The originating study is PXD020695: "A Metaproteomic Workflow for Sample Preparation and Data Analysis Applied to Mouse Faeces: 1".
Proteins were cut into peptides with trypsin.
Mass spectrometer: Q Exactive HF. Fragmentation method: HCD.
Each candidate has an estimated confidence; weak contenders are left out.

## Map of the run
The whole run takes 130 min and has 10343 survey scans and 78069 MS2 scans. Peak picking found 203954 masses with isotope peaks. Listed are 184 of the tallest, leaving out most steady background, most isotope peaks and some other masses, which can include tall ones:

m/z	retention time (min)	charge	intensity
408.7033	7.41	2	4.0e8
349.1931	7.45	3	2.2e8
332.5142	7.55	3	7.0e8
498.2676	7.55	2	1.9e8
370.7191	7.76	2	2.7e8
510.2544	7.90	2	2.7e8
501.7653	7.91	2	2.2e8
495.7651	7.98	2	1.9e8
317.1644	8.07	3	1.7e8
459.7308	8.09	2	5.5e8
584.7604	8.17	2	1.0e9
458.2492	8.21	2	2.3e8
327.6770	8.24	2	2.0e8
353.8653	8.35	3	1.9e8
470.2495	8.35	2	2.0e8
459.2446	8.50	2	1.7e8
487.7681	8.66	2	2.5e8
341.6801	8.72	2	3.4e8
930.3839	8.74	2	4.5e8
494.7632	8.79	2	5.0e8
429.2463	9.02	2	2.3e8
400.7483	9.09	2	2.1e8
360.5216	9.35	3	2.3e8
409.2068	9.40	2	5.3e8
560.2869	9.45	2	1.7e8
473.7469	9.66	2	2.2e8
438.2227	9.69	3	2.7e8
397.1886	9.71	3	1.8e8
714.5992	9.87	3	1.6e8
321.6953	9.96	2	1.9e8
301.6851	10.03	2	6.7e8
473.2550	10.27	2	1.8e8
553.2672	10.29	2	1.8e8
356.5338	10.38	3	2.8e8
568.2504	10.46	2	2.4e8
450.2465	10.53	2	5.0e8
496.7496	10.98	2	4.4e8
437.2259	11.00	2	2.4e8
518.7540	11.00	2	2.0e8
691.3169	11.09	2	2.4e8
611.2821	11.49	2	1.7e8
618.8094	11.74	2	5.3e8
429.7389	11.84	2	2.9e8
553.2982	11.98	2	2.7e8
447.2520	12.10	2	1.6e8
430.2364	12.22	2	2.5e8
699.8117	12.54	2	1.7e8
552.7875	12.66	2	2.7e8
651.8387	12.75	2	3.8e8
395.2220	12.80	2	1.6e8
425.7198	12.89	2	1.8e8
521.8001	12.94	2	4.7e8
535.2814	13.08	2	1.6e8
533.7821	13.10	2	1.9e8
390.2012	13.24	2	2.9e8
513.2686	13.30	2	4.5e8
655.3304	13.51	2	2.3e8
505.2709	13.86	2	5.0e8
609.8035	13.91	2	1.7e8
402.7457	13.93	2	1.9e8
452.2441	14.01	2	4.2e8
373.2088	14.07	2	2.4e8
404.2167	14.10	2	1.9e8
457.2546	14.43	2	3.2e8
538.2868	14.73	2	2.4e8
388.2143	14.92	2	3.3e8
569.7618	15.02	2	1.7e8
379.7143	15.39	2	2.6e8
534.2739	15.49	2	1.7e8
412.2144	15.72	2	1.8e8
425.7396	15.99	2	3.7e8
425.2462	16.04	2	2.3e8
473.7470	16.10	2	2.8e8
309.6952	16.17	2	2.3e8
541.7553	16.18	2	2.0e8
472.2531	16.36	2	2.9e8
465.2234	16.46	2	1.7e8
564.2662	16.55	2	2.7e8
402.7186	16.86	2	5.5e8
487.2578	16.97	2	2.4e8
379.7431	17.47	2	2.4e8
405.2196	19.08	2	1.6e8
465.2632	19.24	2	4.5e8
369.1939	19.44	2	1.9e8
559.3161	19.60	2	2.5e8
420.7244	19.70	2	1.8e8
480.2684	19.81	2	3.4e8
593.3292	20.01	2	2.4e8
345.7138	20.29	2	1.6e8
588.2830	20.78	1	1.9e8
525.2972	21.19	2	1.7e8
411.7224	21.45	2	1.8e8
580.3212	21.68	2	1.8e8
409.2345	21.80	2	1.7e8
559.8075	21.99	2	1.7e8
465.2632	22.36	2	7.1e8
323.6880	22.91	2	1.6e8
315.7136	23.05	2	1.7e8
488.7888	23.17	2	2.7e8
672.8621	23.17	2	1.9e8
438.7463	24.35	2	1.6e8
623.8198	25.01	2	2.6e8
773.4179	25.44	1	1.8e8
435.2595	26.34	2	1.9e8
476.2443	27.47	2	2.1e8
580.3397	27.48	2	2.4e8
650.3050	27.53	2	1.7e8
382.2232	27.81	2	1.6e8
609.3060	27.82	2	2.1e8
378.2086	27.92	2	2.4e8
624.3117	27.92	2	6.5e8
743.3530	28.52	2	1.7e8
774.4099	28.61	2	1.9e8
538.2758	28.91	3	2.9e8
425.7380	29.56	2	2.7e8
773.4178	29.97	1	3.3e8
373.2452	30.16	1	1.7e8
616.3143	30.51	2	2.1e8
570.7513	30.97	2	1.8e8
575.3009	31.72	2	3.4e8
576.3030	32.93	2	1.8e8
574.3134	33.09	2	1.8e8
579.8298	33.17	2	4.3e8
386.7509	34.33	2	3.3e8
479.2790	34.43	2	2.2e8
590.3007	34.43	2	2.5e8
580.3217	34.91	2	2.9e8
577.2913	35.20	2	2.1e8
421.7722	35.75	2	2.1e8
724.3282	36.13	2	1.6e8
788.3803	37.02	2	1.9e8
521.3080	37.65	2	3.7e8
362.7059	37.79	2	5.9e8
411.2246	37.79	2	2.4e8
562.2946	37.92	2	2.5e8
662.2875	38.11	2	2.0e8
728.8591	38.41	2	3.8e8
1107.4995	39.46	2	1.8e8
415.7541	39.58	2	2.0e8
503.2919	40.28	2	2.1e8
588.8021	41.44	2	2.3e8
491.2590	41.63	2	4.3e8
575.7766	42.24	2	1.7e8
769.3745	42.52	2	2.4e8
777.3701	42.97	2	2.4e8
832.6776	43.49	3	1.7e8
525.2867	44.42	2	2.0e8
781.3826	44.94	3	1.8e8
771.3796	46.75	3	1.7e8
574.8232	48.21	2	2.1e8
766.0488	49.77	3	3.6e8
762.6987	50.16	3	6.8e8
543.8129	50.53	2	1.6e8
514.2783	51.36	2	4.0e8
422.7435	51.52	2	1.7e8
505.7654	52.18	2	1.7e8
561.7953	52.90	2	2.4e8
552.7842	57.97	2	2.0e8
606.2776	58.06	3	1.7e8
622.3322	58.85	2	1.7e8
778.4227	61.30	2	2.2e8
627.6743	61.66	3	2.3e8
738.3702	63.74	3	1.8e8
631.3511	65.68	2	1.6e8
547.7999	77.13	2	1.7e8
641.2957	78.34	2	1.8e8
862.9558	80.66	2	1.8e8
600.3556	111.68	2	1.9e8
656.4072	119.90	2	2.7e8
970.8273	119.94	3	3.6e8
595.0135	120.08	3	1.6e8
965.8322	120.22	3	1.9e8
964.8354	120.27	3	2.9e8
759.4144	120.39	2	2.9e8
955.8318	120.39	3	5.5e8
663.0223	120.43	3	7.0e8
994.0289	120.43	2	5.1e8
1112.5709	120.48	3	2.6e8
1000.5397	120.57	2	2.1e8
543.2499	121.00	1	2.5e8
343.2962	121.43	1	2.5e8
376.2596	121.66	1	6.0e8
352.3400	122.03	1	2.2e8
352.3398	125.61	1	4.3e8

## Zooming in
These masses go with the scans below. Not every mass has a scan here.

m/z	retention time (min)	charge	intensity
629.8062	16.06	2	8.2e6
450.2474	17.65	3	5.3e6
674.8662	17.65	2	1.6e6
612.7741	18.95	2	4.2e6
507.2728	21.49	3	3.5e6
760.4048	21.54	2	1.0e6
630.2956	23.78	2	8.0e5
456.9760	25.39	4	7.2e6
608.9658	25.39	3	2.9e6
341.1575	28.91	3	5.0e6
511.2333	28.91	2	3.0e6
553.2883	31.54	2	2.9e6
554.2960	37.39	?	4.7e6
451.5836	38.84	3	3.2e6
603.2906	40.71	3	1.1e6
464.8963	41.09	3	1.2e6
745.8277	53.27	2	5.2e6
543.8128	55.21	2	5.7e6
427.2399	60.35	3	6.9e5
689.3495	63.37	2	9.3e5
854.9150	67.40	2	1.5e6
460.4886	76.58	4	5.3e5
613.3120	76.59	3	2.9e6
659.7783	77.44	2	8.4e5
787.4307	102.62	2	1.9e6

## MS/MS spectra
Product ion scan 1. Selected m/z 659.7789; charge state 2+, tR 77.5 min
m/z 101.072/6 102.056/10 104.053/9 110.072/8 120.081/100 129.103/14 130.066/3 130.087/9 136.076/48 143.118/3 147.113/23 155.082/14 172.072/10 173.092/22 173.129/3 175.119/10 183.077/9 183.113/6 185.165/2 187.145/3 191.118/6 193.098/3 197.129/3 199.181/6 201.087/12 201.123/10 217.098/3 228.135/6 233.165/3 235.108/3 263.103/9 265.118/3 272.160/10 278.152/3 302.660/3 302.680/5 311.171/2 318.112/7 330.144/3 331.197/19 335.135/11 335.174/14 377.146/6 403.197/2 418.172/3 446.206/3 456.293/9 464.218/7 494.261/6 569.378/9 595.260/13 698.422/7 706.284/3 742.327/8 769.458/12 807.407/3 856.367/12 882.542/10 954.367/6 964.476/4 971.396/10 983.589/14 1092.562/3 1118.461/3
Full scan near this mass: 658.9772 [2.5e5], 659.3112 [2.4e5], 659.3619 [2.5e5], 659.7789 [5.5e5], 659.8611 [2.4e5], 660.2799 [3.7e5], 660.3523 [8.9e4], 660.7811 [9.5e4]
Assigned peaks:
147.113 → y1
278.152 → y2
335.174 → y3
464.218 → y4
595.260 → y5
742.327 → y6
856.367 → y7
971.396 → y8
1118.461 → y9
201.087 → b2
129.103 → y1-H2O
130.087 → y1-NH3
446.206 → y4-H2O
954.367 → y8-NH3
183.077 → b2-H2O
330.144 → b3-H2O
706.284 → b6-H2O
102.056 → a1
173.092 → a2
235.108 → int. FD-CO
263.103 → int. FD
318.112 → int. MEG
377.146 → int. FDN
104.053 → immonium M
120.081 → immonium F
Hits:
* EAFDNFMEGMK [99%]

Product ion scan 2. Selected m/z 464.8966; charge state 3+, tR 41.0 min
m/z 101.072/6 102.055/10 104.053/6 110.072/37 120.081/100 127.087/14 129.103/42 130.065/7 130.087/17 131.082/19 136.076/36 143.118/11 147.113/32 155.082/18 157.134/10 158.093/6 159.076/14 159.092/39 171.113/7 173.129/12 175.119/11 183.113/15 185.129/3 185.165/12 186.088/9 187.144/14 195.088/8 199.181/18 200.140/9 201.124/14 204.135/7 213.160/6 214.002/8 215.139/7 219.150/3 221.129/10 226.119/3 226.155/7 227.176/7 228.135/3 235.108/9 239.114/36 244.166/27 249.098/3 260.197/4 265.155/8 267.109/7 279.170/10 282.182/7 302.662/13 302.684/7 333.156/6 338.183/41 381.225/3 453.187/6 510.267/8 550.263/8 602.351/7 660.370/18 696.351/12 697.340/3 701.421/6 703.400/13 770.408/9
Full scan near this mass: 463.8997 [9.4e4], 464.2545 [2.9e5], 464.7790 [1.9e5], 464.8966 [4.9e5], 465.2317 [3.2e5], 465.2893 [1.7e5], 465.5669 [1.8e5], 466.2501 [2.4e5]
Assigned peaks:
147.113 → y1
244.166 → y2
381.225 → y3
510.267 → y4
696.351 → y5
239.114 → b2
338.183 → b3
550.263 → b5
129.103 → y1-H2O
130.087 → y1-NH3
226.155 → y2-H2O
249.098 → int. EH-H2O
267.109 → int. EH
453.187 → int. WEH
102.055 → immonium E
110.072 → immonium H
120.081 → immonium F
159.092 → immonium W
Hits:
* THVPDFWEHPK [99%]

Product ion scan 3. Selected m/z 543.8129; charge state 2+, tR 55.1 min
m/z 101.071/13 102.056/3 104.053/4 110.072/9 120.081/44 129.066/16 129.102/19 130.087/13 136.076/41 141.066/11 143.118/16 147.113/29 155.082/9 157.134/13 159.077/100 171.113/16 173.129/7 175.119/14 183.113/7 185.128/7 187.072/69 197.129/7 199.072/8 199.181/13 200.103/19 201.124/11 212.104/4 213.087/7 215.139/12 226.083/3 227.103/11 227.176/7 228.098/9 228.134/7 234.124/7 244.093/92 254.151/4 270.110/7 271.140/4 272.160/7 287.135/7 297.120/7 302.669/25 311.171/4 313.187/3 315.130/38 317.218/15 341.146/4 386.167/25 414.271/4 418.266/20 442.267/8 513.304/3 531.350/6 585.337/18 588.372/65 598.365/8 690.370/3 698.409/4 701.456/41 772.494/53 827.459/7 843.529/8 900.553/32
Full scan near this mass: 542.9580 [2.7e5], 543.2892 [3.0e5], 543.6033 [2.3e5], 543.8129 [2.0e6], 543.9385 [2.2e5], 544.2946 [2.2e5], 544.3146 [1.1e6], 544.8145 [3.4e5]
Assigned peaks:
147.113 → y1
317.218 → y3
418.266 → y4
531.350 → y5
588.372 → y6
701.456 → y7
772.494 → y8
843.529 → y9
900.553 → y10
187.072 → b2
244.093 → b3
315.130 → b4
386.167 → b5
129.102 → y1-H2O
130.087 → y1-NH3
442.267 → y10-NH3++
226.083 → b3-H2O
297.120 → b4-H2O
159.077 → a2
287.135 → a4
101.071 → int. AG-CO
129.066 → int. AG
143.118 → int. IG-CO
157.134 → int. AI-CO
171.113 → int. IG
185.128 → int. AI
197.129 → int. LT-H2O
200.103 → int. AGA
215.139 → int. LT
254.151 → int. GLT-H2O
271.140 → int. AGAA
272.160 → int. GLT
313.187 → int. GAAI
Hits:
* DAGAAIGLTGIK [99%]

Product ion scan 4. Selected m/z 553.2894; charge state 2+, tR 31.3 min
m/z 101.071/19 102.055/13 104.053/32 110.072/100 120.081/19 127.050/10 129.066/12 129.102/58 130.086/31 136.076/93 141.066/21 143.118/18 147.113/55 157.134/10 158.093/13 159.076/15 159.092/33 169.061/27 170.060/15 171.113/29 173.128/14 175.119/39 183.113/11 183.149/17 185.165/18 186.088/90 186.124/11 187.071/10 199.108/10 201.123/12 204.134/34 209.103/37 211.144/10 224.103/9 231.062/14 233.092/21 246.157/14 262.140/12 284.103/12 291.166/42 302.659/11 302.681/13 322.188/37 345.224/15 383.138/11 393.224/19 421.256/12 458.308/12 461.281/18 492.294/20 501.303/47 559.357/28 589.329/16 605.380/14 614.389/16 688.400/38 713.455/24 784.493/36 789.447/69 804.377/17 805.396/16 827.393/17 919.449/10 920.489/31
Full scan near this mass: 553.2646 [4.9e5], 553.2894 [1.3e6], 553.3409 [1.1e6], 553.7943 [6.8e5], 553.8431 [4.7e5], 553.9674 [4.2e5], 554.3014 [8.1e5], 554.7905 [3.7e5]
Assigned peaks:
175.119 → y1
246.157 → y2
345.224 → y3
458.308 → y4
559.357 → y5
688.400 → y6
789.447 → y7
920.489 → y8
186.088 → b2
169.061 → b2-NH3
158.093 → a2
102.055 → immonium E
104.053 → immonium M
Hits:
* ANMTETLVAR [99%]

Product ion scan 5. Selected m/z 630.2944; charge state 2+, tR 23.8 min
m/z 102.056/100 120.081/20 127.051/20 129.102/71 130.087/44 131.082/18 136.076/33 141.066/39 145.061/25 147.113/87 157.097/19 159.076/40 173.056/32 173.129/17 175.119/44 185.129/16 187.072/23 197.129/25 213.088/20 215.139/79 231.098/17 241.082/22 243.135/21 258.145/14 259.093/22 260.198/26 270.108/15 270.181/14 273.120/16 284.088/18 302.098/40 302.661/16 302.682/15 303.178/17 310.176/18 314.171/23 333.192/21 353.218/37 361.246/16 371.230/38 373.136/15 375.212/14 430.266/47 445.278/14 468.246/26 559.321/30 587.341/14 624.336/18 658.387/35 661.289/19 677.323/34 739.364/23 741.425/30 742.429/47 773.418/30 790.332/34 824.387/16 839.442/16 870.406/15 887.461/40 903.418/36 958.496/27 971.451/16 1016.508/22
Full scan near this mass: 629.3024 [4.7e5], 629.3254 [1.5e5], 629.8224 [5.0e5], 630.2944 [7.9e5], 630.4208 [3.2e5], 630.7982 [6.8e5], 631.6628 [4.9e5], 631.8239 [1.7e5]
Assigned peaks:
147.113 → y1
260.198 → y2
445.278 → y4
559.321 → y5
658.387 → y6
773.418 → y7
887.461 → y8
958.496 → y9
173.056 → b2
302.098 → b3
373.136 → b4
129.102 → y1-H2O
130.087 → y1-NH3
284.088 → b3-H2O
145.061 → a2
102.056 → immonium E
Hits:
* N[+0.9840]GEANDVNNALK [98%]

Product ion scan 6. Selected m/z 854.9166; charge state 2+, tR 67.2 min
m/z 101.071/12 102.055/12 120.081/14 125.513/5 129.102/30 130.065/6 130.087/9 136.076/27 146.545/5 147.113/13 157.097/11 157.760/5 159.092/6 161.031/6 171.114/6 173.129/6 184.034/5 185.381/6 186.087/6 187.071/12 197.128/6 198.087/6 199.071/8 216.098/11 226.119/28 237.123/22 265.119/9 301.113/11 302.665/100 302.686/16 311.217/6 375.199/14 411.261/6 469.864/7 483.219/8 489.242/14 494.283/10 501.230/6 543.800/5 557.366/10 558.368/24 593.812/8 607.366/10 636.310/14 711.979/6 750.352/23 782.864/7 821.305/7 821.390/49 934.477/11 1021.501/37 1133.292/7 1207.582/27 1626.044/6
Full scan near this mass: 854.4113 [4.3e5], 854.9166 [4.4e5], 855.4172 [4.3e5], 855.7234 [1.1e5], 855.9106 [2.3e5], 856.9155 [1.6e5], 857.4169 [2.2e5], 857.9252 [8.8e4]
Assigned peaks:
147.113 → y1
375.199 → y3
489.242 → y4
636.310 → y5
750.352 → y6
821.390 → y7
934.477 → y8
1021.501 → y9
1207.582 → y10
157.097 → b2
501.230 → b5
130.087 → y1-NH3
483.219 → b5-H2O
129.102 → a2
301.113 → int. GEN
102.055 → immonium E
120.081 → immonium F
159.092 → immonium W
Hits:
* VGENTWSIANFNNNK selected as M+1 [99%]

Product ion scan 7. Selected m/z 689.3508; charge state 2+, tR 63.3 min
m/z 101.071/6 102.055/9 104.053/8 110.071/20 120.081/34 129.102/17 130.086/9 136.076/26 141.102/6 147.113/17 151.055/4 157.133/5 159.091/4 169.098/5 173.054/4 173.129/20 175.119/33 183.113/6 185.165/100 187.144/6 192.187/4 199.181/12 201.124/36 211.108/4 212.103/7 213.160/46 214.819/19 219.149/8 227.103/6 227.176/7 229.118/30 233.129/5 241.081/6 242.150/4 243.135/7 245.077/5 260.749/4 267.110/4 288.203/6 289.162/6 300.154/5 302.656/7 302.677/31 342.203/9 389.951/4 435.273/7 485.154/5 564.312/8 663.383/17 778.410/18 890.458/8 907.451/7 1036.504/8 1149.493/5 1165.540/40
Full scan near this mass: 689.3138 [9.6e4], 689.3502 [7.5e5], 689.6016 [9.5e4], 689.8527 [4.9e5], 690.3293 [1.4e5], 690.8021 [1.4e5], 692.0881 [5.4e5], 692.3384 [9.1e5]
Assigned peaks:
175.119 → y1
288.203 → y2
435.273 → y3
564.312 → y4
663.383 → y5
778.410 → y6
907.451 → y7
1036.504 → y8
1165.540 → y9
213.160 → b2
342.203 → b3
185.165 → a2
201.124 → int. VE-CO
211.108 → int. VE-H2O
229.118 → int. VE
245.077 → int. ED
102.055 → immonium E
120.081 → immonium F
Hits:
* LVEEEDVEFIR [99%]

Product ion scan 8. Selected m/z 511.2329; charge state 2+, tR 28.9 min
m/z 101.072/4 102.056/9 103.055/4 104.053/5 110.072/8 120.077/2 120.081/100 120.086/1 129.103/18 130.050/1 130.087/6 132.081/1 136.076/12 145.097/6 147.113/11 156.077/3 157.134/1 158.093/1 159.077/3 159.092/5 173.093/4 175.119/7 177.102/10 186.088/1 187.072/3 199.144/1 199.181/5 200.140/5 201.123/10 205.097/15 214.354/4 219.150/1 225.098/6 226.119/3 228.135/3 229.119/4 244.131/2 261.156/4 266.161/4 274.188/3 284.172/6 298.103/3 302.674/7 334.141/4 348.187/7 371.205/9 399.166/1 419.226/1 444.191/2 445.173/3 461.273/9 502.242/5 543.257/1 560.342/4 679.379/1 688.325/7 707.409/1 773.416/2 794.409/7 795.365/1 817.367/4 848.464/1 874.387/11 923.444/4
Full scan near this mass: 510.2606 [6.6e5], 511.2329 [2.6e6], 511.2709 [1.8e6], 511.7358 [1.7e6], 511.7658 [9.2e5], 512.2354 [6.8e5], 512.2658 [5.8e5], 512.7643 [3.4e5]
Assigned peaks:
147.113 → y1
284.172 → y2
371.205 → y3
502.242 → y4
688.325 → y5
817.367 → y6
874.387 → y7
205.097 → b2
334.141 → b3
129.103 → y1-H2O
130.087 → y1-NH3
266.161 → y2-H2O
177.102 → a2
159.077 → int. GE-CO
187.072 → int. GE
225.098 → int. SH
102.056 → immonium E
104.053 → immonium M
110.072 → immonium H
120.081 → immonium F
159.092 → immonium W
Hits:
* FGEWMSHK [99%]

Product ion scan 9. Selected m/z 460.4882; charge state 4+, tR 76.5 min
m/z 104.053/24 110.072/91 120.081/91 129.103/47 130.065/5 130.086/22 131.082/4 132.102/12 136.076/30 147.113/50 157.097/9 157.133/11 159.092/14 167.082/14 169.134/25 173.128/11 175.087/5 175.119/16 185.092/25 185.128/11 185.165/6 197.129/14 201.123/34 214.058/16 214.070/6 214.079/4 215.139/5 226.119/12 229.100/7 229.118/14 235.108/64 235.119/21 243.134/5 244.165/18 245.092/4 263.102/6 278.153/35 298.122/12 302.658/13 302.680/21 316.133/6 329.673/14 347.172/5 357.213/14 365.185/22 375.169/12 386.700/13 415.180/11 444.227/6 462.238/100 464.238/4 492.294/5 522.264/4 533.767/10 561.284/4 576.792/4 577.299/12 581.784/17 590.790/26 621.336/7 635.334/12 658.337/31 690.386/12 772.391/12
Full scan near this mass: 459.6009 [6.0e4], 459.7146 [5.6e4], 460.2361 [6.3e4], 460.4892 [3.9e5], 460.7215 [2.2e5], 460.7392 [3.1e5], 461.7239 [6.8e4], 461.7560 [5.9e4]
Assigned peaks:
147.113 → y1
278.153 → y2
365.185 → y3
462.238 → y4
235.119 → b2
635.334 → b6
772.391 → b7
386.700 → b7++
533.767 → b9++
590.790 → b10++
129.103 → y1-H2O
130.086 → y1-NH3
347.172 → y3-H2O
444.227 → y4-H2O
581.784 → b10-H2O++
157.097 → int. PS-CO
167.082 → int. PS-H2O
169.134 → int. PV-CO
185.092 → int. PS
197.129 → int. PV
298.122 → int. PSM-H2O
316.133 → int. PSM
104.053 → immonium M
110.072 → immonium H
120.081 → immonium F
Hits:
* HPVIGMHFFNPVPSMK selected as M+1 [95%]

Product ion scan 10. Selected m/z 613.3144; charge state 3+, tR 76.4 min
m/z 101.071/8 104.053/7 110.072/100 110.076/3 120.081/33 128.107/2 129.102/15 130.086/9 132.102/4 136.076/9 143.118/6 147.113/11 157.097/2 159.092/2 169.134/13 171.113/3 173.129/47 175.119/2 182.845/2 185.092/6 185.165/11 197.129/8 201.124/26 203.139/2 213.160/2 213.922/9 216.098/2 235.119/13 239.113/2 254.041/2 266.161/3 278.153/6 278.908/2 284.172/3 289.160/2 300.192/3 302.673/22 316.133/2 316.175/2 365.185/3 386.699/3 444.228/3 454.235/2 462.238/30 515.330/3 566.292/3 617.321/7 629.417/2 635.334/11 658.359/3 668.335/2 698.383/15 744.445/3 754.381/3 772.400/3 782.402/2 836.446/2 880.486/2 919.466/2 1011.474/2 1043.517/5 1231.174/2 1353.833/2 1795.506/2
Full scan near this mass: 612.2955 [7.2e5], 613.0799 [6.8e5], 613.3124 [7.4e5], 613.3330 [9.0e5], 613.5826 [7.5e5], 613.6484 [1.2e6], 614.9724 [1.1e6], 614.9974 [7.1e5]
Assigned peaks:
147.113 → y1
278.153 → y2
365.185 → y3
462.238 → y4
658.359 → y6
235.119 → b2
635.334 → b6
386.699 → b7++
919.466 → b8
129.102 → y1-H2O
130.086 → y1-NH3
444.228 → y4-H2O
316.175 → b3-H2O
617.321 → b6-H2O
754.381 → b7-H2O
143.118 → int. IG-CO
157.097 → int. PS-CO
169.134 → int. PV-CO
171.113 → int. IG
185.092 → int. PS
185.165 → int. VI-CO
197.129 → int. PV
213.160 → int. VI
316.133 → int. PSM
104.053 → immonium M
110.072 → immonium H
120.081 → immonium F
Hits:
* HPVIGMHFFNPVPSMK [99%]

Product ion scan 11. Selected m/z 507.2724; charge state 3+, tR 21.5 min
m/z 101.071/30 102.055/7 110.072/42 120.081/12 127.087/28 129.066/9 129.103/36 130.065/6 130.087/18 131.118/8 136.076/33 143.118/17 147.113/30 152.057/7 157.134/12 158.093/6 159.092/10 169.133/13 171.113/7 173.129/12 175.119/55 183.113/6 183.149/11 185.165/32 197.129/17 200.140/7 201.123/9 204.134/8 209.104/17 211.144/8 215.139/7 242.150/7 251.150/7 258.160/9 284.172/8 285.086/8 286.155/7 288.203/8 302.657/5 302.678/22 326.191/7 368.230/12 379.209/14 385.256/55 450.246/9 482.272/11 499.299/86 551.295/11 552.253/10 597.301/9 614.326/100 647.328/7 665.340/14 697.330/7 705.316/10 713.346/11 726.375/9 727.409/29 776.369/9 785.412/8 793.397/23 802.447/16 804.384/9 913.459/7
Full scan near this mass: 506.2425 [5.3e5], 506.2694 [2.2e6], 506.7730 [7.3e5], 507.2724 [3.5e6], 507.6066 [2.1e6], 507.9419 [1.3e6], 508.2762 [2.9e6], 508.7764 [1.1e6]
Assigned peaks:
175.119 → y1
288.203 → y2
385.256 → y3
499.299 → y4
614.326 → y5
727.409 → y6
242.150 → b2
379.209 → b3
450.246 → b4
551.295 → b5
665.340 → b6
793.397 → b7
158.093 → y1-NH3
368.230 → y3-NH3
482.272 → y4-NH3
597.301 → y5-NH3
647.328 → b6-H2O
776.369 → b7-NH3
183.149 → int. PI-CO
209.104 → int. HA
211.144 → int. PI
101.071 → immonium Q
110.072 → immonium H
Hits:
* LQHATNQLDNPIR [99%]

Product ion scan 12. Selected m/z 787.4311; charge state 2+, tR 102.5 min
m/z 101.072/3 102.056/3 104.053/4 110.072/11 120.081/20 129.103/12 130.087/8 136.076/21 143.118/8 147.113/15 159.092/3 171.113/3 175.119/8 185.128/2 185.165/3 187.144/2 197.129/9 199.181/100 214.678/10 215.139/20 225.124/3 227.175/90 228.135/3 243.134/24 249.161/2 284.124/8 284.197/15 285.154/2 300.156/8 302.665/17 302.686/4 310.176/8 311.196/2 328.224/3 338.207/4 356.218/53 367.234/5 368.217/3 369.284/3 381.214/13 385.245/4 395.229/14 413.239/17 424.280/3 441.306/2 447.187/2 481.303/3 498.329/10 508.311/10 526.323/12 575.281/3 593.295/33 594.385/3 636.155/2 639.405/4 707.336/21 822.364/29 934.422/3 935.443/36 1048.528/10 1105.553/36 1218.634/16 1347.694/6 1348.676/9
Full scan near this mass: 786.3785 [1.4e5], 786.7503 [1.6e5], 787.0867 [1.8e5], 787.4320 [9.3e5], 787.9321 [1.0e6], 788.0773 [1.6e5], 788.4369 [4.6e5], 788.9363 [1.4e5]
Assigned peaks:
147.113 → y1
310.176 → y2
381.214 → y3
593.295 → y5
707.336 → y6
822.364 → y7
935.443 → y8
1048.528 → y9
1105.553 → y10
1218.634 → y11
227.175 → b2
356.218 → b3
526.323 → b5
639.405 → b6
129.103 → y1-H2O
130.087 → y1-NH3
575.281 → y5-H2O
338.207 → b3-H2O
508.311 → b5-H2O
199.181 → a2
328.224 → a3
498.329 → a5
143.118 → int. LG-CO
171.113 → int. LG
215.139 → int. LE-CO
225.124 → int. LE-H2O
243.134 → int. LE
284.124 → int. PDA
284.197 → int. LGL
300.156 → int. ELG
413.239 → int. LELG
447.187 → int. PDAY
102.056 → immonium E
136.076 → immonium Y
Hits:
* LLELGLLDNPDAYK [99%]

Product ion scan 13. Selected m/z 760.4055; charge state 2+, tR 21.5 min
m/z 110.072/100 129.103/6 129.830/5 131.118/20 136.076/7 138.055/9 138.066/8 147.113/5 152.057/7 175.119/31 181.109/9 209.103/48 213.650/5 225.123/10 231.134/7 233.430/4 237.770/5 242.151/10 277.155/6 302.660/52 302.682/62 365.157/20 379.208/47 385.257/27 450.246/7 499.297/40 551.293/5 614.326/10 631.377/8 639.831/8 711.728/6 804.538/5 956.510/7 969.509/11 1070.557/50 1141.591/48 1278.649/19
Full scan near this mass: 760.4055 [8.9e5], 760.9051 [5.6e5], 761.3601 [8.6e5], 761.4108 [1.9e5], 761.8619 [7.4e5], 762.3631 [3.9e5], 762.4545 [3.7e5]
The same neutral mass as scan 11, in a different charge state and at about the same time. The peaks in common include that scan's b2, b3, b4, b5, y1, y3, y4 and y5.
Assigned peaks:
175.119 → y1
385.257 → y3
499.297 → y4
614.326 → y5
969.509 → y8
1070.557 → y9
1141.591 → y10
1278.649 → y11
639.831 → y11++
242.151 → b2
379.208 → b3
450.246 → b4
551.293 → b5
225.123 → b2-NH3
181.109 → int. HA-CO
209.103 → int. HA
110.072 → immonium H
Hits:
* LQHATNQLDNPIR [99%]

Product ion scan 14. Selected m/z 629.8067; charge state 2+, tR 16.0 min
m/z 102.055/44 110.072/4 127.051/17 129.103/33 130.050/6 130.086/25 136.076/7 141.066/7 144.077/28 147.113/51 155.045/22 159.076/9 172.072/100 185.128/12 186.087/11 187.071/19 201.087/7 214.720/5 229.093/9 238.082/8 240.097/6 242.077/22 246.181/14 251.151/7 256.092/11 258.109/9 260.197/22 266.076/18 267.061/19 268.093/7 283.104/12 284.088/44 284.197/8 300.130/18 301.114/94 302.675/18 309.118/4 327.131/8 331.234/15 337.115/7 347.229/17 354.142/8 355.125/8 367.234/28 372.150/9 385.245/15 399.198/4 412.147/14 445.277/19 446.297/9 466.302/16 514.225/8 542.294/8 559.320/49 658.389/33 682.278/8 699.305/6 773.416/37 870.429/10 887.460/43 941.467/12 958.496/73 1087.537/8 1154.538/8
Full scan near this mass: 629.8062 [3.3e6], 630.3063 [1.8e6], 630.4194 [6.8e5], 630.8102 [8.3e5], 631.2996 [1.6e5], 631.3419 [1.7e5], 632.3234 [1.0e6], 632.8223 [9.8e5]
Relative to scan 5, the neutral mass is about 0.98 Da lighter. Recurring here: that scan's y1, y2, y4, y5, y6, y7, y8 and y9. Moved by the same mass: scan 5's b3 to 301.114, b4 to 372.150.
Assigned peaks:
147.113 → y1
260.197 → y2
331.234 → y3
445.277 → y4
559.320 → y5
658.389 → y6
773.416 → y7
887.460 → y8
958.496 → y9
1087.537 → y10
172.072 → b2
301.114 → b3
372.150 → b4
129.103 → y1-H2O
130.086 → y1-NH3
542.294 → y5-NH3
870.429 → y8-NH3
941.467 → y9-NH3
155.045 → b2-NH3
283.104 → b3-H2O
284.088 → b3-NH3
354.142 → b4-H2O
355.125 → b4-NH3
682.278 → b7-H2O
144.077 → a2
159.076 → int. GE-CO
185.128 → int. AL
186.087 → int. AN
187.071 → int. GE
201.087 → int. EA
229.093 → int. NN
240.097 → int. GEA-H2O
258.109 → int. GEA
300.130 → int. NNA
399.198 → int. VNNA
102.055 → immonium E
Hits:
* NGEANDVNNALK [99%]

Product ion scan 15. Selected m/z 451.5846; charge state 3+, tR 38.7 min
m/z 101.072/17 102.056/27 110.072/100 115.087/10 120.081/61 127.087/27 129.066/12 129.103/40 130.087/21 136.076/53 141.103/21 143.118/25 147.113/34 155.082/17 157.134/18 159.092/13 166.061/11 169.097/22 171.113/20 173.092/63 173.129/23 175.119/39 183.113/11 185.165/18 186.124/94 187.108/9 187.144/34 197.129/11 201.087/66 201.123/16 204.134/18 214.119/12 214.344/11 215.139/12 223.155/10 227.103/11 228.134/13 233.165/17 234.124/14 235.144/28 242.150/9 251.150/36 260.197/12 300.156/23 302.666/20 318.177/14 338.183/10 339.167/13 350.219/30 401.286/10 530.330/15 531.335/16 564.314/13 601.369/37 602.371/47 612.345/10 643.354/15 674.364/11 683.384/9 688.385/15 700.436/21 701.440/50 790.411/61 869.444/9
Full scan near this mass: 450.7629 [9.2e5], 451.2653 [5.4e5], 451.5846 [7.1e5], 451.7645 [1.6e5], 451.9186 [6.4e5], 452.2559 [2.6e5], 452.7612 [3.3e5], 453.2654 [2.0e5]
Assigned peaks:
147.113 → y1
204.134 → y2
318.177 → y3
564.314 → y5
790.411 → y7
214.119 → b2
129.103 → y1-H2O
130.087 → y1-NH3
187.108 → y2-NH3
643.354 → b6-NH3
186.124 → a2
350.219 → int. VLH
102.056 → immonium E
110.072 → immonium H
120.081 → immonium F
Hits:
* NVVLHPEFVNGK [99%]

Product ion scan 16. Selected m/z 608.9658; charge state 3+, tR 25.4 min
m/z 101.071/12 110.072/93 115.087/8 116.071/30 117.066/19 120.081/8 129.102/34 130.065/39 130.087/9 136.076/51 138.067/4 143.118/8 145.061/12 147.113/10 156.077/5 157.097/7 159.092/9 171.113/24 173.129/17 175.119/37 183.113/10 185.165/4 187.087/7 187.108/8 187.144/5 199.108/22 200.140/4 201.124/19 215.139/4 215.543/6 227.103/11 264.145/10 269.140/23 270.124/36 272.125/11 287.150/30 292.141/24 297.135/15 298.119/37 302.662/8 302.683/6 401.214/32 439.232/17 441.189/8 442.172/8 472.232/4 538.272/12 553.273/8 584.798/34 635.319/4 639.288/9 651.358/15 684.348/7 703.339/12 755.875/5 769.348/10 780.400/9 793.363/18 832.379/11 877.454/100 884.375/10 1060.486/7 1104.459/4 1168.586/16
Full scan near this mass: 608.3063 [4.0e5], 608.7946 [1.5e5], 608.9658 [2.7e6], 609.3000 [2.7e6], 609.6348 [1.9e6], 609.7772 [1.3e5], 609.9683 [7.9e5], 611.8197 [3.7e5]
Assigned peaks:
175.119 → y1
401.214 → y3
538.272 → y4
651.358 → y5
780.400 → y6
877.454 → y7
439.232 → y7++
1168.586 → y10
584.798 → y10++
635.319 → y11++
755.875 → y14++
297.135 → b2-H2O
298.119 → b2-NH3
441.189 → b4-H2O
442.172 → b4-NH3
639.288 → b6-H2O
793.363 → b8-H2O
101.071 → a1
287.150 → a2
117.066 → int. GS-CO
145.061 → int. GS
171.113 → int. PT-CO
199.108 → int. PT
227.103 → int. PE
292.141 → int. PGH
703.339 → int. PELHPE
110.072 → immonium H
159.092 → immonium W
Hits:
* QWGSPTPGHPELHPER [99%]

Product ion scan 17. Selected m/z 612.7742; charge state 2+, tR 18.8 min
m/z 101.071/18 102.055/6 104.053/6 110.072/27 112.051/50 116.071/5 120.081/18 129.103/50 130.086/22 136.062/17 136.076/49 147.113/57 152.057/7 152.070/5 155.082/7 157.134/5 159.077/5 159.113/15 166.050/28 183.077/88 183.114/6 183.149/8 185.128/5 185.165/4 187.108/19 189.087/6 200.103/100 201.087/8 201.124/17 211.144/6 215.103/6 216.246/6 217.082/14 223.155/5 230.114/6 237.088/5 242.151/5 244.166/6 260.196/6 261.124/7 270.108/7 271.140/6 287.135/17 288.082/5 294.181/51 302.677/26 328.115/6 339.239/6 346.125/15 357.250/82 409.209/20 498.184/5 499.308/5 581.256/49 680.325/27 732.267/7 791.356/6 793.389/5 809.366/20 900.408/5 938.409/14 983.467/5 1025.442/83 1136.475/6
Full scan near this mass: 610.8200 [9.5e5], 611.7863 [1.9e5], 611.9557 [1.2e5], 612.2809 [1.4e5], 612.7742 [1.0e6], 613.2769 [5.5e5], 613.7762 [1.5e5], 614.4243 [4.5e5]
Assigned peaks:
147.113 → y1
294.181 → y2
409.209 → y3
581.256 → y5
680.325 → y6
809.366 → y7
938.409 → y8
1025.442 → y9
200.103 → b2
287.135 → b3
129.103 → y1-H2O
130.086 → y1-NH3
791.356 → y7-H2O
1136.475 → y10-NH3
183.077 → b2-NH3
270.108 → b3-NH3
189.087 → int. SE-CO
217.082 → int. SE
288.082 → int. GDD
328.115 → int. SEE-H2O
346.125 → int. SEE
101.071 → immonium Q
102.055 → immonium E
120.081 → immonium F
Hits:
* AQSEEVGDDFK [99%]

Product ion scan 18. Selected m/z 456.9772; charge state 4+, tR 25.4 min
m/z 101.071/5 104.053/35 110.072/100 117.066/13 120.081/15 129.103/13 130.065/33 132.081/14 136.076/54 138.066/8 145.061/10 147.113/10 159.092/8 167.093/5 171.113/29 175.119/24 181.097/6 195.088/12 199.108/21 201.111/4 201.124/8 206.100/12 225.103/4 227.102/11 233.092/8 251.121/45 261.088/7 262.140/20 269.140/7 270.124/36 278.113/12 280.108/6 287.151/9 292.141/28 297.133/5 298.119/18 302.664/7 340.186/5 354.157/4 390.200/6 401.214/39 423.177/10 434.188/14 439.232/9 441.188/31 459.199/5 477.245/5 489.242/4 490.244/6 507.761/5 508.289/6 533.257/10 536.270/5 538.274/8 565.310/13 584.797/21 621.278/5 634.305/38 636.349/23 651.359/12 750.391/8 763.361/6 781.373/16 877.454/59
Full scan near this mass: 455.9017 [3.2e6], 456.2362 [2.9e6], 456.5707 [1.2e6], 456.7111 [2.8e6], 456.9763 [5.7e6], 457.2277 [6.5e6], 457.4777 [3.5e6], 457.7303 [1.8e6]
The same neutral mass as scan 16, in a different charge state and at about the same time. Recurring here: that scan's y1, y3, y4, y5, y7, y7++ and y10++.
Assigned peaks:
175.119 → y1
401.214 → y3
201.111 → y3++
538.274 → y4
651.359 → y5
877.454 → y7
439.232 → y7++
507.761 → y8++
536.270 → y9++
584.797 → y10++
390.200 → y10+++
459.199 → b4
297.133 → b2-H2O
298.119 → b2-NH3
354.157 → b3-H2O
441.188 → b4-H2O
101.071 → a1
287.151 → a2
292.141 → int. PGH
340.186 → int. PEL
477.245 → int. HPEL
490.244 → int. PTPGH
110.072 → immonium H
159.092 → immonium W
Hits:
* QWGSPTPGHPELHPER [99%]

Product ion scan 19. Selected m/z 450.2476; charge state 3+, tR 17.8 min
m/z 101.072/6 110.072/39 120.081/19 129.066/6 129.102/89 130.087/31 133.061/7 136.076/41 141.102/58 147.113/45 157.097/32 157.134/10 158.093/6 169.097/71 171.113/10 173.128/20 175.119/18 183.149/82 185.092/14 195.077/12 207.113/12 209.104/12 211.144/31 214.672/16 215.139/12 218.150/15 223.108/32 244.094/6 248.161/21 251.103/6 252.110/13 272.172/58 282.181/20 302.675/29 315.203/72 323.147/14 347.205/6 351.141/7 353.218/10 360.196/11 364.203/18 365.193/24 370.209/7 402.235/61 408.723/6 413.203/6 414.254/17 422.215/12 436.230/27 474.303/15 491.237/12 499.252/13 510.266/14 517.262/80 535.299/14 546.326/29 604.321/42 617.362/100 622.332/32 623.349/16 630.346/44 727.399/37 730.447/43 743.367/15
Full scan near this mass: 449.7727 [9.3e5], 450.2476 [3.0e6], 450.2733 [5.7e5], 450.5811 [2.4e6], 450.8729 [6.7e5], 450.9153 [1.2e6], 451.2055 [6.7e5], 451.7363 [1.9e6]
Assigned peaks:
147.113 → y1
218.150 → y2
315.203 → y3
402.235 → y4
517.262 → y5
630.346 → y6
727.399 → y7
364.203 → y7++
365.193 → b3
436.230 → b4
535.299 → b5
622.332 → b6
360.196 → b7++
129.102 → y1-H2O
130.087 → y1-NH3
499.252 → y5-H2O
604.321 → b6-H2O
323.147 → int. NHA
413.203 → int. SPLD
422.215 → int. NHAV
110.072 → immonium H
Hits:
* INHAVSPLDSPAK [99%]

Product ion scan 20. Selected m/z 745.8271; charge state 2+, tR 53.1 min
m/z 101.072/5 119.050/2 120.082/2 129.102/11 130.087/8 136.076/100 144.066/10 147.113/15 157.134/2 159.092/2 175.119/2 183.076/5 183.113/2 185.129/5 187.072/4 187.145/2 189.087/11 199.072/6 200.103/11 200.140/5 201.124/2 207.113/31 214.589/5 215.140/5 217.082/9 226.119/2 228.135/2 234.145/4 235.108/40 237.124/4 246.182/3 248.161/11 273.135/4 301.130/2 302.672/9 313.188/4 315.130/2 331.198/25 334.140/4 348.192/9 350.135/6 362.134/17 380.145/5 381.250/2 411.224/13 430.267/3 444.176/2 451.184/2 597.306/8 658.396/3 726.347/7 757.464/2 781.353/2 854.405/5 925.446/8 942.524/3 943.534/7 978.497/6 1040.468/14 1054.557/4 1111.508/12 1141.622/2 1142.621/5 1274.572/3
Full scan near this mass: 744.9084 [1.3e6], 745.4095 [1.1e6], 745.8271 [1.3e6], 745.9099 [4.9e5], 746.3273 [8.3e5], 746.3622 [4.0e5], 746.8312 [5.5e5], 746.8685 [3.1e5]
Assigned peaks:
147.113 → y1
248.161 → y2
411.224 → y3
597.306 → y4
726.347 → y5
854.405 → y6
925.446 → y7
1040.468 → y8
1111.508 → y9
1274.572 → y10
217.082 → b2
380.145 → b3
451.184 → b4
129.102 → y1-H2O
130.087 → y1-NH3
199.072 → b2-H2O
362.134 → b3-H2O
189.087 → a2
187.072 → int. AD
200.103 → int. AQ
207.113 → int. YA-CO
235.108 → int. YA
315.130 → int. DAQ
350.135 → int. YAD
444.176 → int. DAQE
101.072 → immonium Q
136.076 → immonium Y
159.092 → immonium W
Hits:
* DTYADAQEWYTK [99%]

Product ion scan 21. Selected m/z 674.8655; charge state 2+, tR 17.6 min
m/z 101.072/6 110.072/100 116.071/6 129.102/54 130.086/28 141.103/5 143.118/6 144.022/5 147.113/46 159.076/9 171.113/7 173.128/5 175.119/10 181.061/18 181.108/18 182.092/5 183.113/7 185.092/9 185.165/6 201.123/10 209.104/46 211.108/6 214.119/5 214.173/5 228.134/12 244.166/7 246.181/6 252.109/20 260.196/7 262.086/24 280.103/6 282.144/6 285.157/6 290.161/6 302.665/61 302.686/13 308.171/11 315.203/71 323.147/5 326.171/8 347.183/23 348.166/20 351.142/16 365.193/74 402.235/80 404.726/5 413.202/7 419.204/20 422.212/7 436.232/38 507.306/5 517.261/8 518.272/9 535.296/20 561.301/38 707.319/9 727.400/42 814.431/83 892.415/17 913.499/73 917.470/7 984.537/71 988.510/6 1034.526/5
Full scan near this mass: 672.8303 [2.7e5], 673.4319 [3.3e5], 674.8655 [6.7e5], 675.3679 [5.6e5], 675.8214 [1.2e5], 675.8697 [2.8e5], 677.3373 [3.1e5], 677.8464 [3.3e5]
The same neutral mass as scan 19, in a different charge state and at about the same time. Recurring here: that scan's b3, b4, b5, y1, y3, y4, y5 and y7.
Assigned peaks:
147.113 → y1
315.203 → y3
402.235 → y4
517.261 → y5
727.400 → y7
814.431 → y8
913.499 → y9
984.537 → y10
561.301 → y11++
228.134 → b2
365.193 → b3
436.232 → b4
535.296 → b5
1034.526 → b10
129.102 → y1-H2O
130.086 → y1-NH3
201.123 → y2-NH3
211.108 → b2-NH3
347.183 → b3-H2O
348.166 → b3-NH3
419.204 → b4-NH3
518.272 → b5-NH3
302.665 → b6-H2O++
507.306 → a5
143.118 → int. AV-CO
171.113 → int. AV
181.108 → int. HA-CO
185.092 → int. SP
209.104 → int. HA
252.109 → int. NH
308.171 → int. HAV
323.147 → int. NHA
326.171 → int. PLD
413.202 → int. SPLD
422.212 → int. NHAV
110.072 → immonium H
Hits:
* INHAVSPLDSPAK [98%]

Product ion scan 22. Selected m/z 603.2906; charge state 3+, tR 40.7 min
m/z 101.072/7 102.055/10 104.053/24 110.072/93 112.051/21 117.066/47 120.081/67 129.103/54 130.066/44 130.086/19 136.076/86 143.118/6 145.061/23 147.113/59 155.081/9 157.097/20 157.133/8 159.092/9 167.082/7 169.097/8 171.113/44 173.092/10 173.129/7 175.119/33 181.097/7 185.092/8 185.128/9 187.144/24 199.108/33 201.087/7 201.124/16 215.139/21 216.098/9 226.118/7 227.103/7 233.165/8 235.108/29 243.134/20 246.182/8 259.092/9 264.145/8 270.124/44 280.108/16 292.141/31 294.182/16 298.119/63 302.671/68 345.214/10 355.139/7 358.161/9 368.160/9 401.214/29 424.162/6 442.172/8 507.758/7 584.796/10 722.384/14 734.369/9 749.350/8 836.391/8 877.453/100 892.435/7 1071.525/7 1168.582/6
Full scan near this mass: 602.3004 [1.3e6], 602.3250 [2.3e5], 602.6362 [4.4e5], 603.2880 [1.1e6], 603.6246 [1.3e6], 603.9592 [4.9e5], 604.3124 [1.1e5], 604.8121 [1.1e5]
Relative to scan 16, this peptide measures about 17.03 Da lighter. Recurring here: that scan's y1, y3, y7, y10 and y10++.
Assigned peaks:
175.119 → y1
401.214 → y3
877.453 → y7
507.758 → y8++
1071.525 → y9
1168.582 → y10
584.796 → y10++
298.119 → b2
355.139 → b3
442.172 → b4
280.108 → b2-H2O
424.162 → b4-H2O
270.124 → a2
292.141 → int. PGH
101.072 → immonium Q
102.055 → immonium E
110.072 → immonium H
159.092 → immonium W
Hits:
* [-17.0265]-QWGSPTPGHPELHPER [99%]

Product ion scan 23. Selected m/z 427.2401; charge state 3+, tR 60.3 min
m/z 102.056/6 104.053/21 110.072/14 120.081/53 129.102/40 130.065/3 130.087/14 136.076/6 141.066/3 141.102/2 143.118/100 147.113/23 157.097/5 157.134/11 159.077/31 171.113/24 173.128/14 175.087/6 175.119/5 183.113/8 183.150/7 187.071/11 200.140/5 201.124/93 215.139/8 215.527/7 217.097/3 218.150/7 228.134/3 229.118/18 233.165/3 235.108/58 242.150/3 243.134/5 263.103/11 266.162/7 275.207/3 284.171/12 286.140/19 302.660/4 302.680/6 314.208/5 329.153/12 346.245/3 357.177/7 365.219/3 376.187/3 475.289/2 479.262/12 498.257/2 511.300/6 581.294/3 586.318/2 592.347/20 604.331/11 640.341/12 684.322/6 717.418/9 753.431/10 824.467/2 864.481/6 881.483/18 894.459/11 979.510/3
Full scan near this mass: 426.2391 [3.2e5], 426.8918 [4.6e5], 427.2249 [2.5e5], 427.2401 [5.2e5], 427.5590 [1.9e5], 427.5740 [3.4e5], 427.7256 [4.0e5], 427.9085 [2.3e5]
Assigned peaks:
147.113 → y1
284.171 → y2
511.300 → y4
640.341 → y5
753.431 → y6
824.467 → y7
881.483 → y8
171.113 → b2
286.140 → b3
129.102 → y1-H2O
130.087 → y1-NH3
266.162 → y2-H2O
979.510 → b10-NH3
143.118 → a2
242.150 → int. IGA
357.177 → int. IEN
102.056 → immonium E
110.072 → immonium H
Hits:
* GLDIGAIENIHK [99%]

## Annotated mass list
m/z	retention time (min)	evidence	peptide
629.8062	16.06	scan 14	NGEANDVNNALK
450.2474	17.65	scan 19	INHAVSPLDSPAK
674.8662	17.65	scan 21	INHAVSPLDSPAK
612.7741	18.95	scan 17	AQSEEVGDDFK
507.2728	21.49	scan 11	LQHATNQLDNPIR
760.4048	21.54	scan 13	LQHATNQLDNPIR
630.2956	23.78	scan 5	N[+0.9840]GEANDVNNALK
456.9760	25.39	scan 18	QWGSPTPGHPELHPER
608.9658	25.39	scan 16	QWGSPTPGHPELHPER
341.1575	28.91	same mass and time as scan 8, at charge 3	FGEWMSHK
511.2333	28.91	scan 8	FGEWMSHK
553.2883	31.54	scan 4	ANMTETLVAR
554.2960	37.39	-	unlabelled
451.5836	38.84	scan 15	NVVLHPEFVNGK
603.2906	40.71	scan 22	[-17.0265]-QWGSPTPGHPELHPER
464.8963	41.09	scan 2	THVPDFWEHPK
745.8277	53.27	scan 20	DTYADAQEWYTK
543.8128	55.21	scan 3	DAGAAIGLTGIK
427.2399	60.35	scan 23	GLDIGAIENIHK
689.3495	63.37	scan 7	LVEEEDVEFIR
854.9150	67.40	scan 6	VGENTWSIANFNNNK selected as M+1
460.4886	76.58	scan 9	HPVIGMHFFNPVPSMK selected as M+1
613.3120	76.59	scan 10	HPVIGMHFFNPVPSMK
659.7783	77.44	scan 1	EAFDNFMEGMK
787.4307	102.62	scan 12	LLELGLLDNPDAYK